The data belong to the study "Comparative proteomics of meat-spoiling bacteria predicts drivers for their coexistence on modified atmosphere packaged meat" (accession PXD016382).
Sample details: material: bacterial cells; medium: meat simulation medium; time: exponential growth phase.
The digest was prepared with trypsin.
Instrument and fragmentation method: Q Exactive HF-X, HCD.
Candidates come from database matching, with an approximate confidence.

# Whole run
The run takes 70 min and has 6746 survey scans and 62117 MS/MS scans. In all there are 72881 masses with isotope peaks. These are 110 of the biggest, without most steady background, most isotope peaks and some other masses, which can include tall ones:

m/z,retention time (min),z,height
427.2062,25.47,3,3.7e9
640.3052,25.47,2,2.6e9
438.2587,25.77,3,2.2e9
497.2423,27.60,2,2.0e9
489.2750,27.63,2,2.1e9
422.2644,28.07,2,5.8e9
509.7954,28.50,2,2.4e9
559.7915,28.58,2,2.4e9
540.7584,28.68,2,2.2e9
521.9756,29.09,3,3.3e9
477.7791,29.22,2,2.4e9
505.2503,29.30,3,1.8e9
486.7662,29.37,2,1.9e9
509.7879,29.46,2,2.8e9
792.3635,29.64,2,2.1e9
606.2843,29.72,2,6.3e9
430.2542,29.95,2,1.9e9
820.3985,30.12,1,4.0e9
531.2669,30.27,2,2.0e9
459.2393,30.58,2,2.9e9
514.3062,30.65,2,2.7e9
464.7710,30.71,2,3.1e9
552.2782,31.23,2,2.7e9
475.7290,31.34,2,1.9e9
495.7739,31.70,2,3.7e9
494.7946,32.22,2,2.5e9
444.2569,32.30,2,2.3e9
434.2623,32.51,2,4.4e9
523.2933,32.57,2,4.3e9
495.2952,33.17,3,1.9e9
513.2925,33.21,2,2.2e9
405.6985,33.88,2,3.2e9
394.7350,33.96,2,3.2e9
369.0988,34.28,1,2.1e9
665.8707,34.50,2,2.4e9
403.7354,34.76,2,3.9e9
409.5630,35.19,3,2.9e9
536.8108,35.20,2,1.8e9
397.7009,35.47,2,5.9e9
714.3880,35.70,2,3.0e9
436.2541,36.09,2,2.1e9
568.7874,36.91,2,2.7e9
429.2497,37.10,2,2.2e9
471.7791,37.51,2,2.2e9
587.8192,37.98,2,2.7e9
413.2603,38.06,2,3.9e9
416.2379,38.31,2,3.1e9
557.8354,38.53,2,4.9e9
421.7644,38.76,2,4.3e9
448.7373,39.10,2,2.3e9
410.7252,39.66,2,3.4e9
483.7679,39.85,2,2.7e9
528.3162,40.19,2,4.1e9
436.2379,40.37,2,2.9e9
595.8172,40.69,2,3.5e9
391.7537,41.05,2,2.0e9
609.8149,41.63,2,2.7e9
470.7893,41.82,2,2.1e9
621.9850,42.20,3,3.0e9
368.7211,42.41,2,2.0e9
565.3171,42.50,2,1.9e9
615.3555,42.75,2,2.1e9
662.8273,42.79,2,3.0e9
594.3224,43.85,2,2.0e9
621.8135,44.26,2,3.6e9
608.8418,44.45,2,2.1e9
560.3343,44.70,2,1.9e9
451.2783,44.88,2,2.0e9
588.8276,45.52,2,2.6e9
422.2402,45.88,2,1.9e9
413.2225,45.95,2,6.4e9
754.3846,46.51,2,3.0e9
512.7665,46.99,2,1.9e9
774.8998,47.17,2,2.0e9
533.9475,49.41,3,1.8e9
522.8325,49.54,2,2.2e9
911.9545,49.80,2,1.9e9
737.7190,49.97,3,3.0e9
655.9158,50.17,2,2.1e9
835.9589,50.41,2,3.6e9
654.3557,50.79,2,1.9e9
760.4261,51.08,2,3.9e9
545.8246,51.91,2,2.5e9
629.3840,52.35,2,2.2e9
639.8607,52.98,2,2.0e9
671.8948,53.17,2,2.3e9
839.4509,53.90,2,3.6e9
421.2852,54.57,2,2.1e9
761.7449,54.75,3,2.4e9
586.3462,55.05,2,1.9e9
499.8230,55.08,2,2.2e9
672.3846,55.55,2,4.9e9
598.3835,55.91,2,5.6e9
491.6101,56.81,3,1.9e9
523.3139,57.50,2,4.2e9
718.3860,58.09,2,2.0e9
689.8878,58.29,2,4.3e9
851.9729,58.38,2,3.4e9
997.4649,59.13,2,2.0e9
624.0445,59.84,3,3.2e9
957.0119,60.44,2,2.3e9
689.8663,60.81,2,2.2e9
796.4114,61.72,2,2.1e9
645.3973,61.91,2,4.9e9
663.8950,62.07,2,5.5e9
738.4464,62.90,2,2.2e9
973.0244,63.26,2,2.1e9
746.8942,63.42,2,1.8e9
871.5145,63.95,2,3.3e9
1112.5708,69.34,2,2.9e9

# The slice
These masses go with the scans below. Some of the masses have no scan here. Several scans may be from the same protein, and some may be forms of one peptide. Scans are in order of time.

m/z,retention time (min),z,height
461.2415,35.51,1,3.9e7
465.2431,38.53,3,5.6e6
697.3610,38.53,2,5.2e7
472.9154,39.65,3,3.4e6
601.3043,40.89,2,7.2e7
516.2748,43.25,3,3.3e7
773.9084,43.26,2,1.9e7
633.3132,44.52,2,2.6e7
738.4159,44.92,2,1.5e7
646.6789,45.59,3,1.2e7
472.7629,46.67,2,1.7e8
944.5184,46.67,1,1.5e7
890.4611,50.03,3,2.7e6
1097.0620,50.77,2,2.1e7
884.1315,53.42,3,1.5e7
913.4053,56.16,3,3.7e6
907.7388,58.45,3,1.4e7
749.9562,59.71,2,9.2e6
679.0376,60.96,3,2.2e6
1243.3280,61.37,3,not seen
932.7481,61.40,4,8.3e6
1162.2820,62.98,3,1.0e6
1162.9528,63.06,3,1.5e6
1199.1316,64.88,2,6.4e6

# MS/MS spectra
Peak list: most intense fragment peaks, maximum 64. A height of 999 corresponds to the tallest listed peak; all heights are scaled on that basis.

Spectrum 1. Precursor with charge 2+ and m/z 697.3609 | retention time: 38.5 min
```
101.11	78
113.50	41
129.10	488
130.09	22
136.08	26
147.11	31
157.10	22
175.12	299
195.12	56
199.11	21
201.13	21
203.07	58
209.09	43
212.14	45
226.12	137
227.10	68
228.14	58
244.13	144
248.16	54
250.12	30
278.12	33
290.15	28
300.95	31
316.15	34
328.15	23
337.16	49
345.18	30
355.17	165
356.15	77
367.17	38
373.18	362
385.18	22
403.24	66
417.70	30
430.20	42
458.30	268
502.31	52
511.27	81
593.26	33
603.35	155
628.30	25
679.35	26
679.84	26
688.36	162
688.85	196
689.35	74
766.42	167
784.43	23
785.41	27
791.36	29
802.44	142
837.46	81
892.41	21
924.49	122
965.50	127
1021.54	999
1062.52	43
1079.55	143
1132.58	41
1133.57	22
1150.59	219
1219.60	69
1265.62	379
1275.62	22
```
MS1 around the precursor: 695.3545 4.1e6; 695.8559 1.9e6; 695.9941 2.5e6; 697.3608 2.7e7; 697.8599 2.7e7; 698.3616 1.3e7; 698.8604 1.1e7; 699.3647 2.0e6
Sequence: KDEPSAYTVLDR - 99%
Fragment ions: a1 at 101.11, imm(Y) at 136.08, y1 at 175.12, int TV at 201.13, b2-18 at 226.12, b2-17 at 227.10, b2 at 244.13, y2 at 290.15, a3 at 345.18, b3-18 at 355.17, b3-17 at 356.15, b3 at 373.18, int EPSA at 385.18, y3 at 403.24, y4 at 502.31, y9^2 at 511.27, y5 at 603.35, b6 at 628.30, p-17^2 at 688.85, y6 at 766.42, b7 at 791.36, y7 at 837.46, b8 at 892.41, y8 at 924.49, y9 at 1021.54, y10-18 at 1132.58, y10-17 at 1133.57, y10 at 1150.59, b11 at 1219.60, y11 at 1265.62

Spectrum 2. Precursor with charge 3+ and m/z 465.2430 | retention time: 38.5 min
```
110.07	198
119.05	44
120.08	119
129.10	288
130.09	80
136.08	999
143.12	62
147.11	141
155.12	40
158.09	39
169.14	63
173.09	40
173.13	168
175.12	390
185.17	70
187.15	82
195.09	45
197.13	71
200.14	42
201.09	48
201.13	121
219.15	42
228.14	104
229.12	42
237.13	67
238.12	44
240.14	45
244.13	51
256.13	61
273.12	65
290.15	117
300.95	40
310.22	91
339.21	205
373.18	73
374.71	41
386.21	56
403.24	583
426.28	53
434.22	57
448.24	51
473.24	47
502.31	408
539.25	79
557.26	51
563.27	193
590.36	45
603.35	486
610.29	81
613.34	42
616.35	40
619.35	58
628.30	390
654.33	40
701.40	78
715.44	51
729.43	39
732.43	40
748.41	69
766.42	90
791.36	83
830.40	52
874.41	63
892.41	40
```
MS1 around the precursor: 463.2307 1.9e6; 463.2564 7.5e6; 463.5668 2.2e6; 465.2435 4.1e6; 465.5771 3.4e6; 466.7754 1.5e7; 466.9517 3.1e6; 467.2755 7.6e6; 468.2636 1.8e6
Same neutral mass as scan 1, in a different charge state and at about the same time. Recurring here: that scan's b7, b8, y1, y2, y3, y4, y5 and y6.
Sequence: KDEPSAYTVLDR - 99%
Fragment ions: imm(Y) at 136.08, y1-17 at 158.09, int TV-28 at 173.13, y1 at 175.12, int TV at 201.13, int LD at 229.12, int PSA-18 at 238.12, b2 at 244.13, int PSA at 256.13, y2-17 at 273.12, y2 at 290.15, b3 at 373.18, y6-18^2 at 374.71, y3-17 at 386.21, y3 at 403.24, y4 at 502.31, b5-18 at 539.25, b5 at 557.26, y5 at 603.35, b6 at 628.30, y6-18 at 748.41, y6 at 766.42, b7 at 791.36, b8-18 at 874.41, b8 at 892.41

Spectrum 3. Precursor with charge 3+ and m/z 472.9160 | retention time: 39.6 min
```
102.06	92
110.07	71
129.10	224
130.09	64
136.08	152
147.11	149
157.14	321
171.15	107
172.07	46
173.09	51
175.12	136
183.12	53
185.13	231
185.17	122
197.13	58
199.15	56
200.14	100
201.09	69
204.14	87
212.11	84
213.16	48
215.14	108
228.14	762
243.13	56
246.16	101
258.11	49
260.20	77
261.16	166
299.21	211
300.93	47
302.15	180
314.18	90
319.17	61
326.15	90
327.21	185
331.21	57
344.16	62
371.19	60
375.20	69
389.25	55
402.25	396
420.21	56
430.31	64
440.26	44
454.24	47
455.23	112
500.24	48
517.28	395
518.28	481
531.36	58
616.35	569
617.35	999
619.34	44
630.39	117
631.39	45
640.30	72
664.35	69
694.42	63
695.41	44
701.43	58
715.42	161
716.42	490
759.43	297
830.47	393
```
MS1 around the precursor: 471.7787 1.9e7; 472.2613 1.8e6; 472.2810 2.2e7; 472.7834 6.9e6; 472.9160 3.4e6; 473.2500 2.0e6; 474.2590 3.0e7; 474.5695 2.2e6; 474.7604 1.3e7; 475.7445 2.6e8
Sequence: LGEHLNIGYTN(deam)GK - 85%
Fragment ions: imm(E) at 102.06, imm(H) at 110.07, y1-18 at 129.10, y1-17 at 130.09, imm(Y) at 136.08, y1 at 147.11, y2 at 204.14, y3 at 319.17, y4 at 420.21, y6 at 640.30, b6 at 664.35

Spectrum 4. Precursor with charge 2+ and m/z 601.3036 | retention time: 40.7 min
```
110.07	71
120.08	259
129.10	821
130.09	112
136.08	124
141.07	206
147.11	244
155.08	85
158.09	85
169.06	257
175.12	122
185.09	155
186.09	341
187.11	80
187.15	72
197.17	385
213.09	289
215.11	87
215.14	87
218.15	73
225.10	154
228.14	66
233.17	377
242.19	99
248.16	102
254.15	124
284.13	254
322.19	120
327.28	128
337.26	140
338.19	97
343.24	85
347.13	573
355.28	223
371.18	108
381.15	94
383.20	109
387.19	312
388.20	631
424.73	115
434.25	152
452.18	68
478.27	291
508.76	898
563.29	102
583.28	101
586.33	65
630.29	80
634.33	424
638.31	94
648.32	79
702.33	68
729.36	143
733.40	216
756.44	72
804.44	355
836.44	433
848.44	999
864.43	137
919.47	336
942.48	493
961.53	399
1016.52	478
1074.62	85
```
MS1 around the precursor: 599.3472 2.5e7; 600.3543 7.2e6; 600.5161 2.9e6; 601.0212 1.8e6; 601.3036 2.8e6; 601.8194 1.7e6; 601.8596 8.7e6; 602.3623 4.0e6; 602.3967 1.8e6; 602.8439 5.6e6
Sequence: ANPDAVAEWTK - 99%
Fragment ions: y1-18 at 129.10, y1-17 at 130.09, y1 at 147.11, a2 at 158.09, b2-17 at 169.06, b2 at 186.09, y2 at 248.16, int PDA at 284.13, b4-17 at 381.15, int PDAV at 383.20, y3 at 434.25, b5-17 at 452.18, y9^2 at 508.76, y4 at 563.29, int PDAVAE at 583.28, y5 at 634.33, y6 at 733.40, y7 at 804.44, y8 at 919.47, y9 at 1016.52
Likely interfering peptide: KIIPLC(cam)PYAK (2+), giving y2 at 218.15, b2 at 242.19, b3 at 355.28, y4 at 478.27, y5 at 638.31, y7 at 848.44, y8 at 961.53, y9 at 1074.62

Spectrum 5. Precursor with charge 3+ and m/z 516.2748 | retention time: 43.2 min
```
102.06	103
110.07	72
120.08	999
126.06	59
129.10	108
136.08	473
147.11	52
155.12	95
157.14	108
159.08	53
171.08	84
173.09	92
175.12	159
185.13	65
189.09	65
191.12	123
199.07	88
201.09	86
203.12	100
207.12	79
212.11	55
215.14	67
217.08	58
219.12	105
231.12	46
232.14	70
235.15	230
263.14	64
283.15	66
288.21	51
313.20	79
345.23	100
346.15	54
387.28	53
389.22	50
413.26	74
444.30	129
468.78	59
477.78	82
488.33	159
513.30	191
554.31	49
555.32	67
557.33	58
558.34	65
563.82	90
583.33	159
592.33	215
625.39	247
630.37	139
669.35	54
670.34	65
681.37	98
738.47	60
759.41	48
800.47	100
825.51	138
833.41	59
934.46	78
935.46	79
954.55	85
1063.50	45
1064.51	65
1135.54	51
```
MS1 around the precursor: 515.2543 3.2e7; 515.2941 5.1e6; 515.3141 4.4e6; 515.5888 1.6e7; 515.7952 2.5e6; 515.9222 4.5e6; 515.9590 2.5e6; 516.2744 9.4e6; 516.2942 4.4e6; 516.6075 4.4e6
Sequence: ESFGTAESIHTIVR - 99%
Fragment ions: a1 at 102.06, imm(H) at 110.07, imm(F) at 120.08, int GT at 159.08, int TA at 173.09, y1 at 175.12, a2 at 189.09, b2-18 at 199.07, int AE at 201.09, int TI at 215.14, b2 at 217.08, y5^2 at 313.20, b3-18 at 346.15, y3 at 387.28, y7^2 at 413.26, y8-18^2 at 468.78, y8^2 at 477.78, y4 at 488.33, y9^2 at 513.30, y10^2 at 563.82, y11-18^2 at 583.33, y11^2 at 592.33, y5 at 625.39, y6 at 738.47, y7 at 825.51, y8 at 954.55
Likely interfering peptide: KLGFVGGQEGEVIGR (3+), giving y2 at 232.14, y3 at 345.23, y4 at 444.30, y6 at 630.37, y7 at 759.41

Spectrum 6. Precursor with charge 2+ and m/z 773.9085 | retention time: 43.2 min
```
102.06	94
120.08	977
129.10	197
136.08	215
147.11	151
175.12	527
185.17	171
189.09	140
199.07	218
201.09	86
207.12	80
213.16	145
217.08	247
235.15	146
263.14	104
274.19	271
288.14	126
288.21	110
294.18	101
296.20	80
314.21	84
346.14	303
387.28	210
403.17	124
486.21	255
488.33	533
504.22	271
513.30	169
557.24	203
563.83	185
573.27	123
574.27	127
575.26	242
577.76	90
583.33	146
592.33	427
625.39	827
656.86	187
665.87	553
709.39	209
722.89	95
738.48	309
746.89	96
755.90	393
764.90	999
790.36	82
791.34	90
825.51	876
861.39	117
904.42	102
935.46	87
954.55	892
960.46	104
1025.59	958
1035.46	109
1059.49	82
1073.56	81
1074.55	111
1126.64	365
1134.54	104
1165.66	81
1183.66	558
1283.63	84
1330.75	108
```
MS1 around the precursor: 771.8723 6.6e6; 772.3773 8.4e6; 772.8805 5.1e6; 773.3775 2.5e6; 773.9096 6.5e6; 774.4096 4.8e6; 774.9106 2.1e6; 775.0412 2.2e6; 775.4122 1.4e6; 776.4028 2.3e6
Same neutral mass as scan 5, at another charge and at about the same time. Recurring here: scan 5's y4, y5, y6, y7, y8, y9^2, y10^2 and y11^2.
Sequence: ESFGTAESIHTIVR - 99%
Fragment ions: a1 at 102.06, imm(F) at 120.08, y1 at 175.12, int IV-28 at 185.17, a2 at 189.09, b2-18 at 199.07, int AE at 201.09, int IV at 213.16, b2 at 217.08, y2 at 274.19, int TIV-18 at 296.20, int TIV at 314.21, b3-18 at 346.14, y3 at 387.28, b4-18 at 403.17, y4 at 488.33, b5-18 at 504.22, y9^2 at 513.30, y10^2 at 563.83, b6-18 at 575.26, y11-18^2 at 583.33, y11^2 at 592.33, y5 at 625.39, y12-18^2 at 656.86, y12^2 at 665.87, y13^2 at 709.39, y6 at 738.48, p-18^2 at 764.90, b8-18 at 791.34, y7 at 825.51, b9-18 at 904.42, y8 at 954.55, y9 at 1025.59, b10 at 1059.49, y10 at 1126.64, y11-18 at 1165.66, y11 at 1183.66

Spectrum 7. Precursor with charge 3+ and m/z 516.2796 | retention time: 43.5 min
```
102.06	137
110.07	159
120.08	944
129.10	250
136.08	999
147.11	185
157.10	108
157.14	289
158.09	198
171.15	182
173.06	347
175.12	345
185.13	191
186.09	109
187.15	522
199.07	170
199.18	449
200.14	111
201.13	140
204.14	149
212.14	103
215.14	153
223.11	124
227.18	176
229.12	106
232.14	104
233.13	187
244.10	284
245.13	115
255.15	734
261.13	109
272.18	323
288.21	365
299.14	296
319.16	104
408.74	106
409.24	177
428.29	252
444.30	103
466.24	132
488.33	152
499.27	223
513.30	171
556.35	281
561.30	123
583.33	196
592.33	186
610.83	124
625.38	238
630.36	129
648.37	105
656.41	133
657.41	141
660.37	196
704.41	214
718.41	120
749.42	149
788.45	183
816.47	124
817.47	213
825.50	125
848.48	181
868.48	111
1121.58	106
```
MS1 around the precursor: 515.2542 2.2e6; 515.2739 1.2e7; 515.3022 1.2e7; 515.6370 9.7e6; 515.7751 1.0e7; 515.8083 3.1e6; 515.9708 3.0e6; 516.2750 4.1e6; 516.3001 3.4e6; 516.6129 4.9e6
Same precursor as scan 5 and at about the same time. Recurring here: that scan's y1, y4, y5, y7, y9^2 and y11^2.
Sequence: ESFGTAESIHTIVR - 75%
Fragment ions: a1 at 102.06, imm(H) at 110.07, imm(F) at 120.08, y1-17 at 158.09, y1 at 175.12, b2-18 at 199.07, y4 at 488.33, y9^2 at 513.30, y11-18^2 at 583.33, y11^2 at 592.33, y5 at 625.38, y7 at 825.50

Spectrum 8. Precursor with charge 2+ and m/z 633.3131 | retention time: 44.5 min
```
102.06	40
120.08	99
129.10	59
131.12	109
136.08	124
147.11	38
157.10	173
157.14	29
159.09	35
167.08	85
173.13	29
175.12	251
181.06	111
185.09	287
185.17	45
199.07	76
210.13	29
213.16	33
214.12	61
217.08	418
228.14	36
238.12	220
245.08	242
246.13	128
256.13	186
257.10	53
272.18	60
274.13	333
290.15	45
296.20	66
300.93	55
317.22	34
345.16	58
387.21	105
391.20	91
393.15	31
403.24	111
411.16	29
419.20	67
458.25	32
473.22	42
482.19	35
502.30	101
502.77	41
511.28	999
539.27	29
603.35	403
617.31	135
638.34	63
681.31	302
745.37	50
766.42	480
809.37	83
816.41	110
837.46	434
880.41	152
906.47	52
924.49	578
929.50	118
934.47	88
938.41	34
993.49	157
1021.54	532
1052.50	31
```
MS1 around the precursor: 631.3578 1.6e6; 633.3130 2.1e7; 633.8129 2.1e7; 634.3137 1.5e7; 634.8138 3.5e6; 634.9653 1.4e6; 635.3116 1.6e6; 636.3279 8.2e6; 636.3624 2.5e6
Compared with scan 2, the neutral mass is about 128.10 Da lighter. Shared peaks include that scan's y1, y2, y3, y5 and y6. Moved by the same mass: that scan's b3 to 245.08 (b2 here).
Sequence: DEPSAYTVLDR - 99%
Fragment ions: imm(E) at 102.06, imm(Y) at 136.08, int PS-28 at 157.10, int PS-18 at 167.08, y1 at 175.12, int PS at 185.09, int VL-28 at 185.17, int VL at 213.16, a2 at 217.08, int PSA-18 at 238.12, b2 at 245.08, int PSA at 256.13, y2 at 290.15, y3 at 403.24, b4-18 at 411.16, int PSAY at 419.20, b5-18 at 482.19, y9^2 at 511.28, y5 at 603.35, y6 at 766.42, y7 at 837.46, y8-18 at 906.47, y8 at 924.49, y9 at 1021.54
Likely interfering peptide: IC(cam)LAQPDM(ox)FR (2+), giving b2 at 274.13, b3 at 387.21, b4 at 458.25, y5 at 681.31, y6 at 809.37, y7 at 880.41, y8 at 993.49

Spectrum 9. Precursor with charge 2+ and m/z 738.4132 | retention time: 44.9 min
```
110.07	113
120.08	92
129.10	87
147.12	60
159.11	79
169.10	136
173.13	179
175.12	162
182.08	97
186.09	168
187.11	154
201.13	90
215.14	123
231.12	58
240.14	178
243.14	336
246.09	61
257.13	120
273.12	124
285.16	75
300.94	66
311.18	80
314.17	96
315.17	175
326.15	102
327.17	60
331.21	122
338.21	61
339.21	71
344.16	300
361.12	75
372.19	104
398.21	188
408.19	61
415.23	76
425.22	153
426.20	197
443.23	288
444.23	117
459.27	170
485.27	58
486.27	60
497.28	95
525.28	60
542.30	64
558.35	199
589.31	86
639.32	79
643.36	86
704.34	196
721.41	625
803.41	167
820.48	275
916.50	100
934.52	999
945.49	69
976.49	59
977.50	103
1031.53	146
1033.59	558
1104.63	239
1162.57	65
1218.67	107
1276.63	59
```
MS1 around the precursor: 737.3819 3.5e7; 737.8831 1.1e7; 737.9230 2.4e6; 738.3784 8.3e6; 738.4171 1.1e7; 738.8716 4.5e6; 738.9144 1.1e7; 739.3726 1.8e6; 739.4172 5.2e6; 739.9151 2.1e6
Sequence: VSANAVNVYVQGVR - 99%
Fragment ions: a2 at 159.11, b2-18 at 169.10, y1 at 175.12, int AN at 186.09, b2 at 187.11, b3-18 at 240.14, int ANA at 257.13, int SAN at 273.12, y3 at 331.21, int SANA at 344.16, b4 at 372.19, a5 at 415.23, b5-18 at 425.22, b5-17 at 426.20, b5 at 443.23, y4 at 459.27, b6-17 at 525.28, b6 at 542.30, y5 at 558.35, b7-17 at 639.32, y6 at 721.41, y7 at 820.48, y8 at 934.52, y9 at 1033.59, y10 at 1104.63, y11 at 1218.67

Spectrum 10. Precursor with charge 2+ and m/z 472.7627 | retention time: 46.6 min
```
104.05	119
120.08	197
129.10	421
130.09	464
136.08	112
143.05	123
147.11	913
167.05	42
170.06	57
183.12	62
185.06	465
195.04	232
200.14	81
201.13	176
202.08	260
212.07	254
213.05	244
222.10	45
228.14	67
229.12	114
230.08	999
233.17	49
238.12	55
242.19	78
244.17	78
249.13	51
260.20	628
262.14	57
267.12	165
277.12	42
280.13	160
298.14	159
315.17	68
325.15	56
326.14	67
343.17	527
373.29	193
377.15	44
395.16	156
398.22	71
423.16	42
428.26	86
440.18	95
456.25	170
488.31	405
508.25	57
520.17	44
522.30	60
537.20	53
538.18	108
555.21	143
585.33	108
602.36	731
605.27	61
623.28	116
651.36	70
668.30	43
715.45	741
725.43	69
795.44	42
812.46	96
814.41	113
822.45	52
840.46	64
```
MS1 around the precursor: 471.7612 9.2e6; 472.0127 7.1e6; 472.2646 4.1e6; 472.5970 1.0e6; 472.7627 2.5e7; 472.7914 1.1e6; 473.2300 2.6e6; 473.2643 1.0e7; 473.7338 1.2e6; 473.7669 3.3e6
Sequence: DNLNDILK - 99%
Fragment ions: y1-18 at 129.10, y1-17 at 130.09, y1 at 147.11, int NL-28 at 200.14, int DI-28 at 201.13, a2 at 202.08, b2-18 at 212.07, b2-17 at 213.05, int NL at 228.14, int DI at 229.12, b2 at 230.08, y2-18 at 242.19, y2 at 260.20, a3 at 315.17, b3-18 at 325.15, b3-17 at 326.14, b3 at 343.17, y3 at 373.29, b4-17 at 440.18, int LNDI at 456.25, y4 at 488.31, b5-17 at 555.21, y5-17 at 585.33, y5 at 602.36, b6-17 at 668.30, y6 at 715.45, y7-17 at 812.46

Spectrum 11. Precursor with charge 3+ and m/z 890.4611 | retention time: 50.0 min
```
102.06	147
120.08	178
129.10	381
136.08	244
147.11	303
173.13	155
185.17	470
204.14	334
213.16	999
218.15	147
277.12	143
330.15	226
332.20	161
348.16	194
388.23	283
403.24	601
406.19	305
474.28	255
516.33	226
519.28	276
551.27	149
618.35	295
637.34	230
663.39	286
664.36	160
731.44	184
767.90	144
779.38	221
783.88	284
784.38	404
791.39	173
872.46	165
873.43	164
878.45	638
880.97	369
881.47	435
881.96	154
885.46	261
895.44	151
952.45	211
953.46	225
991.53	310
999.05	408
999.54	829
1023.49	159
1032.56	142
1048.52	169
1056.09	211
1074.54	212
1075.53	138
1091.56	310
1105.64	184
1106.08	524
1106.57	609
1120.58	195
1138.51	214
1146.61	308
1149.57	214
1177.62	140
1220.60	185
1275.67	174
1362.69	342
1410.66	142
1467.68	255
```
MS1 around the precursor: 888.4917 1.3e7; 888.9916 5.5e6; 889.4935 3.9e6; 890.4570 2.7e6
Sequence: KPLGEQIN(deam)YTITGIDAGGGIM(ox)SATDK at M+2 - 30%; KPLGEQINYTITGIDAGGGIM(ox)SATDK at M+3 - 20%; KPLGEQ(deam)INYTITGIDAGGGIM(ox)SATDK at M+2 - 10%
The 1 Da shift has two readings: isotope or deamidation.
Fragment ions, assuming the first: imm(E) at 102.06, y1-18 at 129.10, imm(Y) at 136.08, y1 at 147.11, b17-17^2 at 878.45, b8 at 881.47, y9 at 895.44, y10 at 952.45, y10 M+1 at 953.46, b20-18^2 at 991.53, y11 at 1023.49, y12 at 1138.51

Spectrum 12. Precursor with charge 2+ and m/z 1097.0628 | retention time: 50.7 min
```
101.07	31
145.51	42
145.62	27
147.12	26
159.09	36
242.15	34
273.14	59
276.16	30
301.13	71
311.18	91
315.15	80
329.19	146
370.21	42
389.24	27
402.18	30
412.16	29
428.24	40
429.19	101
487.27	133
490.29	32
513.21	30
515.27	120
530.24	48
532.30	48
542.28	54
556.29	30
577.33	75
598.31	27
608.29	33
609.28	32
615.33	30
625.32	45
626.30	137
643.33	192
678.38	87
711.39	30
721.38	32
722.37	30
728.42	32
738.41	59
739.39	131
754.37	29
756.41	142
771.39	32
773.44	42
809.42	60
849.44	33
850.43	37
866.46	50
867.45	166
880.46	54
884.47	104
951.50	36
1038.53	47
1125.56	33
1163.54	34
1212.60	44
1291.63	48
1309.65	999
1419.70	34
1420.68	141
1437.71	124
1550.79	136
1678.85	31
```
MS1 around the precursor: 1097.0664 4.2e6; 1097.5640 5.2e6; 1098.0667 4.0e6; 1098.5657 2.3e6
Sequence: LTNWQLQPSSSAAMTSTLEK - 99%
Fragment ions: imm(Q) at 101.07, y1 at 147.12, imm(W) at 159.09, int QL at 242.15, int NW-28 at 273.14, y2 at 276.16, int NW at 301.13, b3-18 at 311.18, int WQ at 315.15, b3 at 329.19, int QLQ at 370.21, y3 at 389.24, int TNW at 402.18, int WQL at 428.24, int NWQ at 429.19, a4 at 487.27, y4 at 490.29, b4 at 515.27, int TNWQ at 530.24, int NWQL at 542.28, int WQLQ at 556.29, y5 at 577.33, a5 at 615.33, b5-18 at 625.32, b5-17 at 626.30, b5 at 643.33, y6 at 678.38, a6 at 728.42, b6-18 at 738.41, b6-17 at 739.39, b6 at 756.41, y7 at 809.42, b7-18 at 866.46, b7-17 at 867.45, y8 at 880.46, b7 at 884.47, y9 at 951.50, y10 at 1038.53, y11 at 1125.56, y12 at 1212.60, y13-18 at 1291.63, y13 at 1309.65, y14-18 at 1419.70, y14-17 at 1420.68, y14 at 1437.71, y15 at 1550.79, y16 at 1678.85

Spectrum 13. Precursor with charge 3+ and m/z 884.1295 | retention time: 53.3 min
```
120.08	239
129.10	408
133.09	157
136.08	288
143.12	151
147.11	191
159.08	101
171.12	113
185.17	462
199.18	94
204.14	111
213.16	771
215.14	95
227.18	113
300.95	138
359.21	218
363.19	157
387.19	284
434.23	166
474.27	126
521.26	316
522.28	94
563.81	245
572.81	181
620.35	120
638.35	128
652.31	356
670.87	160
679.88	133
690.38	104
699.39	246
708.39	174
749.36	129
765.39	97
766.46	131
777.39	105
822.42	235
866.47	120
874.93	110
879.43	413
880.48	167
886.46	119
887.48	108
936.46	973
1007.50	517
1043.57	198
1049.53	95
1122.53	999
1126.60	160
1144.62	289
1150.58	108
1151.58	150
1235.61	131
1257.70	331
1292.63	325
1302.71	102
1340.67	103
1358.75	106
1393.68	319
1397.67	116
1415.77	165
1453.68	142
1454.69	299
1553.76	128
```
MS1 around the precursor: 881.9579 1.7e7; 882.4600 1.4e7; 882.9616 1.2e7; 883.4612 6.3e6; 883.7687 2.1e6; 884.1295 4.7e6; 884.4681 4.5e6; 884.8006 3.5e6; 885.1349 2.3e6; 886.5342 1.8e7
Sequence: KPLGEQINYTITGIDAGGGIMSATDK - 99%
Fragment ions: y1-18 at 129.10, imm(Y) at 136.08, int LG-28 at 143.12, y1 at 147.11, int TG at 159.08, int LG at 171.12, int TI at 215.14, y3 at 363.19, int TGID at 387.19, y4 at 434.23, y5 at 521.26, b10-18^2 at 563.81, b10^2 at 572.81, b11-18^2 at 620.35, y6 at 652.31, b12-18^2 at 670.87, b12^2 at 679.88, b13-18^2 at 699.39, b13^2 at 708.39, y7 at 765.39, b7 at 766.46, y8 at 822.42, y9 at 879.43, y10 at 936.46, y11 at 1007.50, b9 at 1043.57, y12 at 1122.53, b10-18 at 1126.60, b10 at 1144.62, y13 at 1235.61, b11 at 1257.70, y14 at 1292.63, b12 at 1358.75, y15 at 1393.68, b13 at 1415.77

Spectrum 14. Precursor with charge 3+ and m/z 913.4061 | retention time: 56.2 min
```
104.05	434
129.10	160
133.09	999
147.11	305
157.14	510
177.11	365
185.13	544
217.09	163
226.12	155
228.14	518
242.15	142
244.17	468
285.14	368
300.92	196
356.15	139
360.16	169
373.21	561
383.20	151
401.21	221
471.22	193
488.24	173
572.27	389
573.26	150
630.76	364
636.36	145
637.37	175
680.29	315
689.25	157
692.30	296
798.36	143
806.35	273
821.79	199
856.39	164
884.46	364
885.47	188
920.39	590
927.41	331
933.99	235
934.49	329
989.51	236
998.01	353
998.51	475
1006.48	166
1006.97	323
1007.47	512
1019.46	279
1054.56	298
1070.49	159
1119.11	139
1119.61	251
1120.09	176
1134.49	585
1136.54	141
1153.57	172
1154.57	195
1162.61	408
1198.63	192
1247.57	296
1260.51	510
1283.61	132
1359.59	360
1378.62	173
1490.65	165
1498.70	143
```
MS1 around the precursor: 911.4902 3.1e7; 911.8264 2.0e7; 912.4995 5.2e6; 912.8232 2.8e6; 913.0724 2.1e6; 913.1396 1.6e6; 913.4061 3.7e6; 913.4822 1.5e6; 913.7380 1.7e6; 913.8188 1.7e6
Sequence: FHWTPEEMSDVMLDVNNGM(ox)DPEK at M+1 - 99%
Fragment ions: imm(M) at 104.05, y1-18 at 129.10, y1 at 147.11, b2 at 285.14, int PEE at 356.15, int MLD at 360.16, y3 at 373.21, b3 at 471.22, y4 at 488.24, b4 at 572.27, b10^2 at 630.76, b11^2 at 680.29, int PEEMSD at 689.25, y6 at 692.30, b6 at 798.36, y7 at 806.35, y8-64 at 856.39, y8 at 920.39, b7 at 927.41, y9 at 1019.46, y10-64 at 1070.49, y10 at 1134.49, y11 at 1247.57, b10 at 1260.51, b11 at 1359.59, y12 at 1378.62

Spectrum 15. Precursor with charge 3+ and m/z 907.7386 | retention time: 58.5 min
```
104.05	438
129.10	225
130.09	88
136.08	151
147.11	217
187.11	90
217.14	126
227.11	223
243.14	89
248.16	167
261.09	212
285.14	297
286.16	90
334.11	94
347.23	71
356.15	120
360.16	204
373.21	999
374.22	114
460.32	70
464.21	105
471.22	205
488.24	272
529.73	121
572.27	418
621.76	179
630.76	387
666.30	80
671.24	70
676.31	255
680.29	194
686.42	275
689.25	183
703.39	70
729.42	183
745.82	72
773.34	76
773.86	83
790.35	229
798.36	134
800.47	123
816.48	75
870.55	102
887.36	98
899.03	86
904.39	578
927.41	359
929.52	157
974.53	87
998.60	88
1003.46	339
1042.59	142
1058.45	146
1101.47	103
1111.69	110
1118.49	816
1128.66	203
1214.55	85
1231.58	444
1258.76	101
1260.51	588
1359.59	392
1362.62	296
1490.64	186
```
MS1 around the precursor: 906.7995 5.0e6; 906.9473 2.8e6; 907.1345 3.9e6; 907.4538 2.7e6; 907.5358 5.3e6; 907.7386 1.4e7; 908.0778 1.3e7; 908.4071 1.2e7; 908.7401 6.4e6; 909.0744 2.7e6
Sequence: FHWTPEEMSDVMLDVNNGMDPEK - 99%
Fragment ions: imm(M) at 104.05, y1-18 at 129.10, y1-17 at 130.09, y1 at 147.11, y3^2 at 187.11, b3-18^2 at 227.11, int EM at 261.09, b2 at 285.14, int MSD at 334.11, int PEE at 356.15, int MLD at 360.16, y3 at 373.21, b7^2 at 464.21, b3 at 471.22, y4 at 488.24, b8^2 at 529.73, b4 at 572.27, b10-18^2 at 621.76, b10^2 at 630.76, y6 at 676.31, b11^2 at 680.29, int PEEMSD at 689.25, b12^2 at 745.82, y7 at 790.35, b6 at 798.36, y8 at 904.39, b7 at 927.41, y9 at 1003.46, b8 at 1058.45, y10-17 at 1101.47, y10 at 1118.49, y11-17 at 1214.55, y11 at 1231.58, b10 at 1260.51, b11 at 1359.59, y12 at 1362.62, b12 at 1490.64
Likely interfering peptide: KINEAFLQALPELVTK (2+), giving y2 at 248.16, y3 at 347.23, y4 at 460.32, y6 at 686.42, b6 at 703.39, y8 at 870.55, y9 at 998.60, y10 at 1111.69, y11 at 1258.76

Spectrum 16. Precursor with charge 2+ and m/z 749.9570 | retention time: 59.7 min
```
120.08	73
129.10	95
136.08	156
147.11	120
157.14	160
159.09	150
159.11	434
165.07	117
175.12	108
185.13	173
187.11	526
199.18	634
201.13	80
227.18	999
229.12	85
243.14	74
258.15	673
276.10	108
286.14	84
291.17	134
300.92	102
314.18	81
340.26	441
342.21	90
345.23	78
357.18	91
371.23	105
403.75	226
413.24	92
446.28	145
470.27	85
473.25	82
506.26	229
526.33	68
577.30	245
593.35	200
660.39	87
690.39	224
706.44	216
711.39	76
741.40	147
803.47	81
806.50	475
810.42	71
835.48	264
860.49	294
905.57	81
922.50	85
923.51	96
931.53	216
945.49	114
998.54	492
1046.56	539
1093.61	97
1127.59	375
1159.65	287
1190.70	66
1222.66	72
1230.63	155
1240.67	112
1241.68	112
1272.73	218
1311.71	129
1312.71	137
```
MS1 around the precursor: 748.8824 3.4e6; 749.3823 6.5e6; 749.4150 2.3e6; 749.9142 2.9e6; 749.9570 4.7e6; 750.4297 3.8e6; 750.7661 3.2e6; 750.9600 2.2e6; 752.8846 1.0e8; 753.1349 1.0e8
Sequence: ILLIDAGLLAGTNSK - 99%
Fragment ions: y1-18 at 129.10, y1 at 147.11, a2 at 199.18, b2 at 227.18, b3 at 340.26, int LID at 342.21, int IDAG at 357.18, int LIDA at 413.24, y5 at 506.26, y6 at 577.30, y7 at 690.39, y8 at 803.47, y9 at 860.49, y10 at 931.53, y11 at 1046.56, y12 at 1159.65, y13 at 1272.73

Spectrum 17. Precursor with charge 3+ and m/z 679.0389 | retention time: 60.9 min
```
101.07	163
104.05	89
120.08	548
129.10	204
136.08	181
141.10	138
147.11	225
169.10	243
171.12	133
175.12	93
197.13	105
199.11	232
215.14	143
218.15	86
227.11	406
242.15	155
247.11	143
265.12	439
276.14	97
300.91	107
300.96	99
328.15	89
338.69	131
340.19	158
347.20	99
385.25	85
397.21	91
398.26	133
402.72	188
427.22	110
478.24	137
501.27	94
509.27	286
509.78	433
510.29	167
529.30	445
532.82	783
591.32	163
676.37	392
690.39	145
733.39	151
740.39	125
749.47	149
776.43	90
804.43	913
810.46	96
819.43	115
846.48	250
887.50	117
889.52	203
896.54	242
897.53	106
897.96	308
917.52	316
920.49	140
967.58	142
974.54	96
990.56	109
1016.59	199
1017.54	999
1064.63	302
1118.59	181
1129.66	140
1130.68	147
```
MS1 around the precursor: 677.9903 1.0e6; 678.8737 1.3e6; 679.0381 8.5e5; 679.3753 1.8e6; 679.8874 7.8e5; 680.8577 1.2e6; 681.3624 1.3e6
Sequence: RLQMFQITPTEVIEAMK - 99%
Fragment ions: imm(Q) at 101.07, imm(M) at 104.05, imm(F) at 120.08, y1-18 at 129.10, y1 at 147.11, int TP-28 at 171.12, int IT-18 at 197.13, int TP at 199.11, int IT at 215.14, int LQ at 242.15, int FQ at 276.14, int PTE at 328.15, b5^2 at 338.69, b3 at 398.26, b6^2 at 402.72, int PTEV at 427.22, y4 at 478.24, b8-17^2 at 501.27, y9^2 at 509.27, b8^2 at 509.78, b4 at 529.30, y5 at 591.32, b5 at 676.37, y6 at 690.39, b6 at 804.43, y7 at 819.43, a7 at 889.52, b7 at 917.52, y8 at 920.49, y9 at 1017.54, y10 at 1118.59

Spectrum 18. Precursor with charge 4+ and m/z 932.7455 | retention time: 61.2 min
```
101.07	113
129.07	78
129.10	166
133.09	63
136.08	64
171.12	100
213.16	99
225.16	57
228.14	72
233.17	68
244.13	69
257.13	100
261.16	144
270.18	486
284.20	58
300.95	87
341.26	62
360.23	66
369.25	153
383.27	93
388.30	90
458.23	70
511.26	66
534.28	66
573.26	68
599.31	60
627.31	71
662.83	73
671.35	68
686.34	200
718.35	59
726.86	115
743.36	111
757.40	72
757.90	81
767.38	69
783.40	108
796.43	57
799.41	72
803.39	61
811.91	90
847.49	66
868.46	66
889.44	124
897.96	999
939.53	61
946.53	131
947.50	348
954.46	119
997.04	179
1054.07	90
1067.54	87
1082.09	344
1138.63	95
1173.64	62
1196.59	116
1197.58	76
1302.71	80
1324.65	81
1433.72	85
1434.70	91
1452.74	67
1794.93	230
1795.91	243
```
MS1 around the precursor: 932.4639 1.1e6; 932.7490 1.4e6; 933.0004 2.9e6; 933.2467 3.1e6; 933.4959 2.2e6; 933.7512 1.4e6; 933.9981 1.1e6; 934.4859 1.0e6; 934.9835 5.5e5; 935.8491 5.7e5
Sequence: DKVDDLGPNLEGAQLGLVVPTYMENINSIEDLKK - 99%
Fragment ions: imm(Q) at 101.07, int GA at 129.07, y1-18 at 129.10, imm(Y) at 136.08, int LG at 171.12, int LV at 213.16, int NL at 228.14, b2 at 244.13, int GAQ at 257.13, int GLV at 270.18, int LGL at 284.20, int GLVV at 369.25, int LGLV at 383.27, y3 at 388.30, b4 at 458.23, int PNLEG at 511.26, b10^2 at 534.28, b5 at 573.26, b12^2 at 627.31, b13^2 at 662.83, b6 at 686.34, b14-17^2 at 718.35, b14^2 at 726.86, b7 at 743.36, b15^2 at 783.40, b16-17^2 at 803.39, b16^2 at 811.91, b17^2 at 868.46, y15-17^2 at 889.44, y15^2 at 897.96, y8 at 946.53, y16^2 at 947.50, b9 at 954.46, y17^2 at 997.04, b10 at 1067.54, y19^2 at 1082.09, y20^2 at 1138.63, b11 at 1196.59, y11 at 1302.71, b13 at 1324.65, b14-18 at 1434.70, y15 at 1794.93

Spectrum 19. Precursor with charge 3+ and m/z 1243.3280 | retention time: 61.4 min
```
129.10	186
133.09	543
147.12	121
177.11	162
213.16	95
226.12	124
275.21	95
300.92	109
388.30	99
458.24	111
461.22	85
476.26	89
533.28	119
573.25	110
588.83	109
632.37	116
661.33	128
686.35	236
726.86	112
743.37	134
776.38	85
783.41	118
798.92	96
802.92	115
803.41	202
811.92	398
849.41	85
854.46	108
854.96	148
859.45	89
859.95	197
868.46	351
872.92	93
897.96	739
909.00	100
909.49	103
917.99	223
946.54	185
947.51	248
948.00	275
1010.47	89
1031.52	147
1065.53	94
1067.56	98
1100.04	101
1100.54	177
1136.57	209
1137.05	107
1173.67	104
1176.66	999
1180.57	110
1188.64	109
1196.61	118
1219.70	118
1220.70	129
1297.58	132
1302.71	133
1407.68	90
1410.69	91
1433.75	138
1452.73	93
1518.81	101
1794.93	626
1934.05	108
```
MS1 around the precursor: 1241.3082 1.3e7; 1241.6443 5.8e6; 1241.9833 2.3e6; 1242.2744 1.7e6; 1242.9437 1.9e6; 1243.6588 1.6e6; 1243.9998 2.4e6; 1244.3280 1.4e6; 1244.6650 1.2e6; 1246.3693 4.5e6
Same neutral mass as scan 18, at another charge and at about the same time. The peaks in common include scan 18's b16^2, b17^2, y3, y8, y11, y15, y15^2 and y16^2.
Sequence: DKVDDLGPNLEGAQLGLVVPTYMENINSIEDLKK - 99%
Fragment ions: y1-18 at 129.10, y1 at 147.12, int LV at 213.16, b2-18 at 226.12, y2 at 275.21, y3 at 388.30, b4 at 458.24, b5 at 573.25, y5 at 632.37, b6 at 686.35, b14^2 at 726.86, b7 at 743.37, b15^2 at 783.41, y13^2 at 798.92, b16-18^2 at 802.92, b16-17^2 at 803.41, b16^2 at 811.92, b17-18^2 at 859.45, b17-17^2 at 859.95, b17^2 at 868.46, y15^2 at 897.96, b18-18^2 at 909.00, b18-17^2 at 909.49, b18^2 at 917.99, y8 at 946.54, y16^2 at 947.51, b10 at 1067.56, y10 at 1173.67, b11 at 1196.61, y11 at 1302.71, y12 at 1433.75, b14 at 1452.73, y15 at 1794.93, b19 at 1934.05

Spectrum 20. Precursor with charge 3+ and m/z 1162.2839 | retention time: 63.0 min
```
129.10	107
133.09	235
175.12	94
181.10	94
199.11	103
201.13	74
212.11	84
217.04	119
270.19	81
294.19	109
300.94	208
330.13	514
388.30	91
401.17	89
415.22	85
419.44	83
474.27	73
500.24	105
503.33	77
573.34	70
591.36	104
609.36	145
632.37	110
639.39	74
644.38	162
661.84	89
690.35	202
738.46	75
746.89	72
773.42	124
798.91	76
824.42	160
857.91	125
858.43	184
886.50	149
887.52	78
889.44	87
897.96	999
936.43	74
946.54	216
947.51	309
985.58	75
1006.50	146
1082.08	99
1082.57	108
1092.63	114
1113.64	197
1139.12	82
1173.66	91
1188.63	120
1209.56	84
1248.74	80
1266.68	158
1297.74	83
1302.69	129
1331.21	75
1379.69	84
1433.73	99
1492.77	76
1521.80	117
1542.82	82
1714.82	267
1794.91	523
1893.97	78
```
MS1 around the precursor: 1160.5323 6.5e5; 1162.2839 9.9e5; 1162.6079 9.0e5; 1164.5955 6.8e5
Against scan 18, the neutral mass is about 243.12 Da lighter. Shared peaks include scan 18's y3, y8, y11, y15, y15^2, y16^2 and y19^2. Moved by the same mass: that scan's b5 to 330.13 (b3 here), b7 to 500.24 (b5 here), b10 to 824.42 (b8 here).
Sequence: VDDLGPNLEGAQLGLVVPTYMENINSIEDLKK - 99%
Fragment ions: y1-18 at 129.10, int PT-18 at 181.10, int PT at 199.11, int SI at 201.13, int PN at 212.11, int GLV at 270.19, b3 at 330.13, y3 at 388.30, int DDLG at 401.17, b5 at 500.24, y4 at 503.33, y5 at 632.37, y13^2 at 798.91, b8 at 824.42, y15-17^2 at 889.44, y15^2 at 897.96, b9-17 at 936.43, y8 at 946.54, y16^2 at 947.51, y19^2 at 1082.08, y10 at 1173.66, y23^2 at 1266.68, y11 at 1302.69, y24^2 at 1331.21, b14 at 1379.69, y12 at 1433.73, b15 at 1492.77, y28^2 at 1521.80, y15 at 1794.91, y16 at 1893.97

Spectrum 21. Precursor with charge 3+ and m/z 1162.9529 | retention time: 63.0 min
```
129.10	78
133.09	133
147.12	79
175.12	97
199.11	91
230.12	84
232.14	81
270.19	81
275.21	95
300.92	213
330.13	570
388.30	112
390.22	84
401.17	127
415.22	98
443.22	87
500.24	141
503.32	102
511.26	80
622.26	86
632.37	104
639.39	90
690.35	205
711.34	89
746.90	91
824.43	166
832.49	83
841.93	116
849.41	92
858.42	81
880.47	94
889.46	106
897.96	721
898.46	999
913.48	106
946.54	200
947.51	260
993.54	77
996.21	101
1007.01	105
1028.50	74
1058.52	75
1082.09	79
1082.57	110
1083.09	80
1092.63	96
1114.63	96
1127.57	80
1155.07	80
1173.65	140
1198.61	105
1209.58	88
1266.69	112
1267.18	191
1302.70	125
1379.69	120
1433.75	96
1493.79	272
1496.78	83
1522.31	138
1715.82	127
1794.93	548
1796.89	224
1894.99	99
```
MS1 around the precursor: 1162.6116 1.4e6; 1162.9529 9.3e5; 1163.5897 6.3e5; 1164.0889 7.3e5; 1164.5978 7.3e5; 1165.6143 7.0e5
Sequence: VDDLGPNLEGAQLGLVVPTYMENINSIEDLKK at M+2 - 99%
Fragment ions: y1-18 at 129.10, y1 at 147.12, int PT at 199.11, int GLV at 270.19, y2 at 275.21, b3 at 330.13, y3 at 388.30, int DDLG at 401.17, a4 at 415.22, b4 at 443.22, b5 at 500.24, y4 at 503.32, int PNLEG at 511.26, int PTYME at 622.26, y5 at 632.37, b7 at 711.34, b8 at 824.43, y7 at 832.49, y15-17^2 at 889.46, y15^2 at 897.96, y15^2 M+1 at 898.46, y8 at 946.54, y16^2 at 947.51, y19^2 at 1082.09, y10 at 1173.65, b12 at 1209.58, y23^2 at 1266.69, y23^2 M+1 at 1267.18, y11 at 1302.70, b14 at 1379.69, y12 at 1433.75, y15 at 1794.93

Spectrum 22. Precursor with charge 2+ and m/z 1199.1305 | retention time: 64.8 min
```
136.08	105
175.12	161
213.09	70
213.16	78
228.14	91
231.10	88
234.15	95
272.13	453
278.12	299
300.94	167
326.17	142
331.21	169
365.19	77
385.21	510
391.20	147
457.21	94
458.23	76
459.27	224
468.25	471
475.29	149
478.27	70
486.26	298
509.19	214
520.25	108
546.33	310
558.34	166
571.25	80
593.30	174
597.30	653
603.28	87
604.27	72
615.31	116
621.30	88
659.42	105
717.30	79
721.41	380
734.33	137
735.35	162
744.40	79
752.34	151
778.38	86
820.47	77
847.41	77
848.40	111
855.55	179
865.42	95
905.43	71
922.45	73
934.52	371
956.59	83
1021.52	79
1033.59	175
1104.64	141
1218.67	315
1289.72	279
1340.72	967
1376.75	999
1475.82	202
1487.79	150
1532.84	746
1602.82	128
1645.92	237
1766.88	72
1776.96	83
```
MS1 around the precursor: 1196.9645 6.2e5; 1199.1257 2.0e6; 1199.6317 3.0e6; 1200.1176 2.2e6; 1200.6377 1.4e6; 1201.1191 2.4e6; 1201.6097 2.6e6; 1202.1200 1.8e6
Against scan 9, this peptide measures about 921.43 Da heavier. The peaks in common include that scan's y1, y4, y5, y6, y8, y9, y10 and y11.
Sequence: YNLETMLGVSANAVNVYVQGVR - 99%
Fragment ions: imm(Y) at 136.08, y1 at 175.12, int ET-18 at 213.09, int NL at 228.14, int ET at 231.10, b2 at 278.12, b3 at 391.20, int NLET at 458.23, y4 at 459.27, b4 at 520.25, y5 at 558.34, a5 at 593.30, b5-18 at 603.28, b5-17 at 604.27, b5 at 621.30, y6 at 721.41, b6-18 at 734.33, b6 at 752.34, b7-18 at 847.41, b7-17 at 848.40, b7 at 865.42, b8-17 at 905.43, b8 at 922.45, y8 at 934.52, b9 at 1021.52, y9 at 1033.59, y10 at 1104.64, y11 at 1218.67, y12 at 1289.72, y13 at 1376.75, y14 at 1475.82, y15 at 1532.84, y16 at 1645.92, y17 at 1776.96

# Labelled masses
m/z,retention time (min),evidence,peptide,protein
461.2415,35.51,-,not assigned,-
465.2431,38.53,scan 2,KDEPSAYTVLDR,Glycine/betaine ABC transporter (A0A5F0MCJ6)
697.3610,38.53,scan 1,KDEPSAYTVLDR,Glycine/betaine ABC transporter (A0A5F0MCJ6)
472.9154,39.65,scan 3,LGEHLNIGYTN(deam)GK,rnmV
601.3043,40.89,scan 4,ANPDAVAEWTK,Glycine/betaine ABC transporter (A0A5F0MCJ6)
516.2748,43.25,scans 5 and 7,ESFGTAESIHTIVR,Glycine/betaine ABC transporter (A0A5F0MCJ6)
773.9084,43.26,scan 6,ESFGTAESIHTIVR,Glycine/betaine ABC transporter (A0A5F0MCJ6)
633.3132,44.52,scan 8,DEPSAYTVLDR,Glycine/betaine ABC transporter (A0A5F0MCJ6)
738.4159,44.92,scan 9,VSANAVNVYVQGVR,Asp23/Gls24 family envelope stress response protein (A0A2R8A0N3)
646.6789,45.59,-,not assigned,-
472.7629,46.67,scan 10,DNLNDILK,Asp23/Gls24 family envelope stress response protein (A0A2R8A0N3)
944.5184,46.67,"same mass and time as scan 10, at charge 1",DNLNDILK,Asp23/Gls24 family envelope stress response protein (A0A2R8A0N3)
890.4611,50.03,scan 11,KPLGEQIN(deam)YTITGIDAGGGIM(ox)SATDK at M+2 (only a guess),"Glycine/betaine ABC transporter (A0A5F0MCJ6), if the peptide is right"
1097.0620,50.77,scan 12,LTNWQLQPSSSAAMTSTLEK,Glycine/betaine ABC transporter (A0A5F0MCJ6)
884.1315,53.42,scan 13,KPLGEQINYTITGIDAGGGIMSATDK,Glycine/betaine ABC transporter (A0A5F0MCJ6)
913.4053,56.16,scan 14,FHWTPEEMSDVMLDVNNGM(ox)DPEK at M+1,Glycine/betaine ABC transporter (A0A5F0MCJ6)
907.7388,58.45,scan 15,FHWTPEEMSDVMLDVNNGMDPEK,Glycine/betaine ABC transporter (A0A5F0MCJ6)
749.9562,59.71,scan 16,ILLIDAGLLAGTNSK,rnmV
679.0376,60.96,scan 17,RLQMFQITPTEVIEAMK,rnmV
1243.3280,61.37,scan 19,DKVDDLGPNLEGAQLGLVVPTYMENINSIEDLKK,Glycine/betaine ABC transporter (A0A5F0MCJ6)
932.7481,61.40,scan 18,DKVDDLGPNLEGAQLGLVVPTYMENINSIEDLKK,Glycine/betaine ABC transporter (A0A5F0MCJ6)
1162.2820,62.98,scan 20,VDDLGPNLEGAQLGLVVPTYMENINSIEDLKK,Glycine/betaine ABC transporter (A0A5F0MCJ6)
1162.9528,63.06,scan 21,VDDLGPNLEGAQLGLVVPTYMENINSIEDLKK at M+2,Glycine/betaine ABC transporter (A0A5F0MCJ6)
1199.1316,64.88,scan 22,YNLETMLGVSANAVNVYVQGVR,Asp23/Gls24 family envelope stress response protein (A0A2R8A0N3)

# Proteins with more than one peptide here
- Scans 1, 2, 4, 5, 6, 8, 12, 13, 14, 15, 18, 19, 20 and 21: 9 peptides of Glycine/betaine ABC transporter (CKN69_11010, A0A5F0MCJ6). These scans cover residues 31-56, 63-82, 114-127, 132-166, 174-184 and 262-295 of its 295 residues. Scans 7 and 11 may belong here too.
- Scans 3, 16 and 17: 3 peptides of Ribonuclease M5 (rnmV, A0A2R8A451). These scans cover residues 125-139, 145-157 and 162-178 of its 189 residues.
- Scans 9, 10 and 22: 3 peptides of Asp23/Gls24 family envelope stress response protein (CKN69_10820, A0A2R8A0N3). These scans cover residues 44-51 and 95-116 of its 120 residues.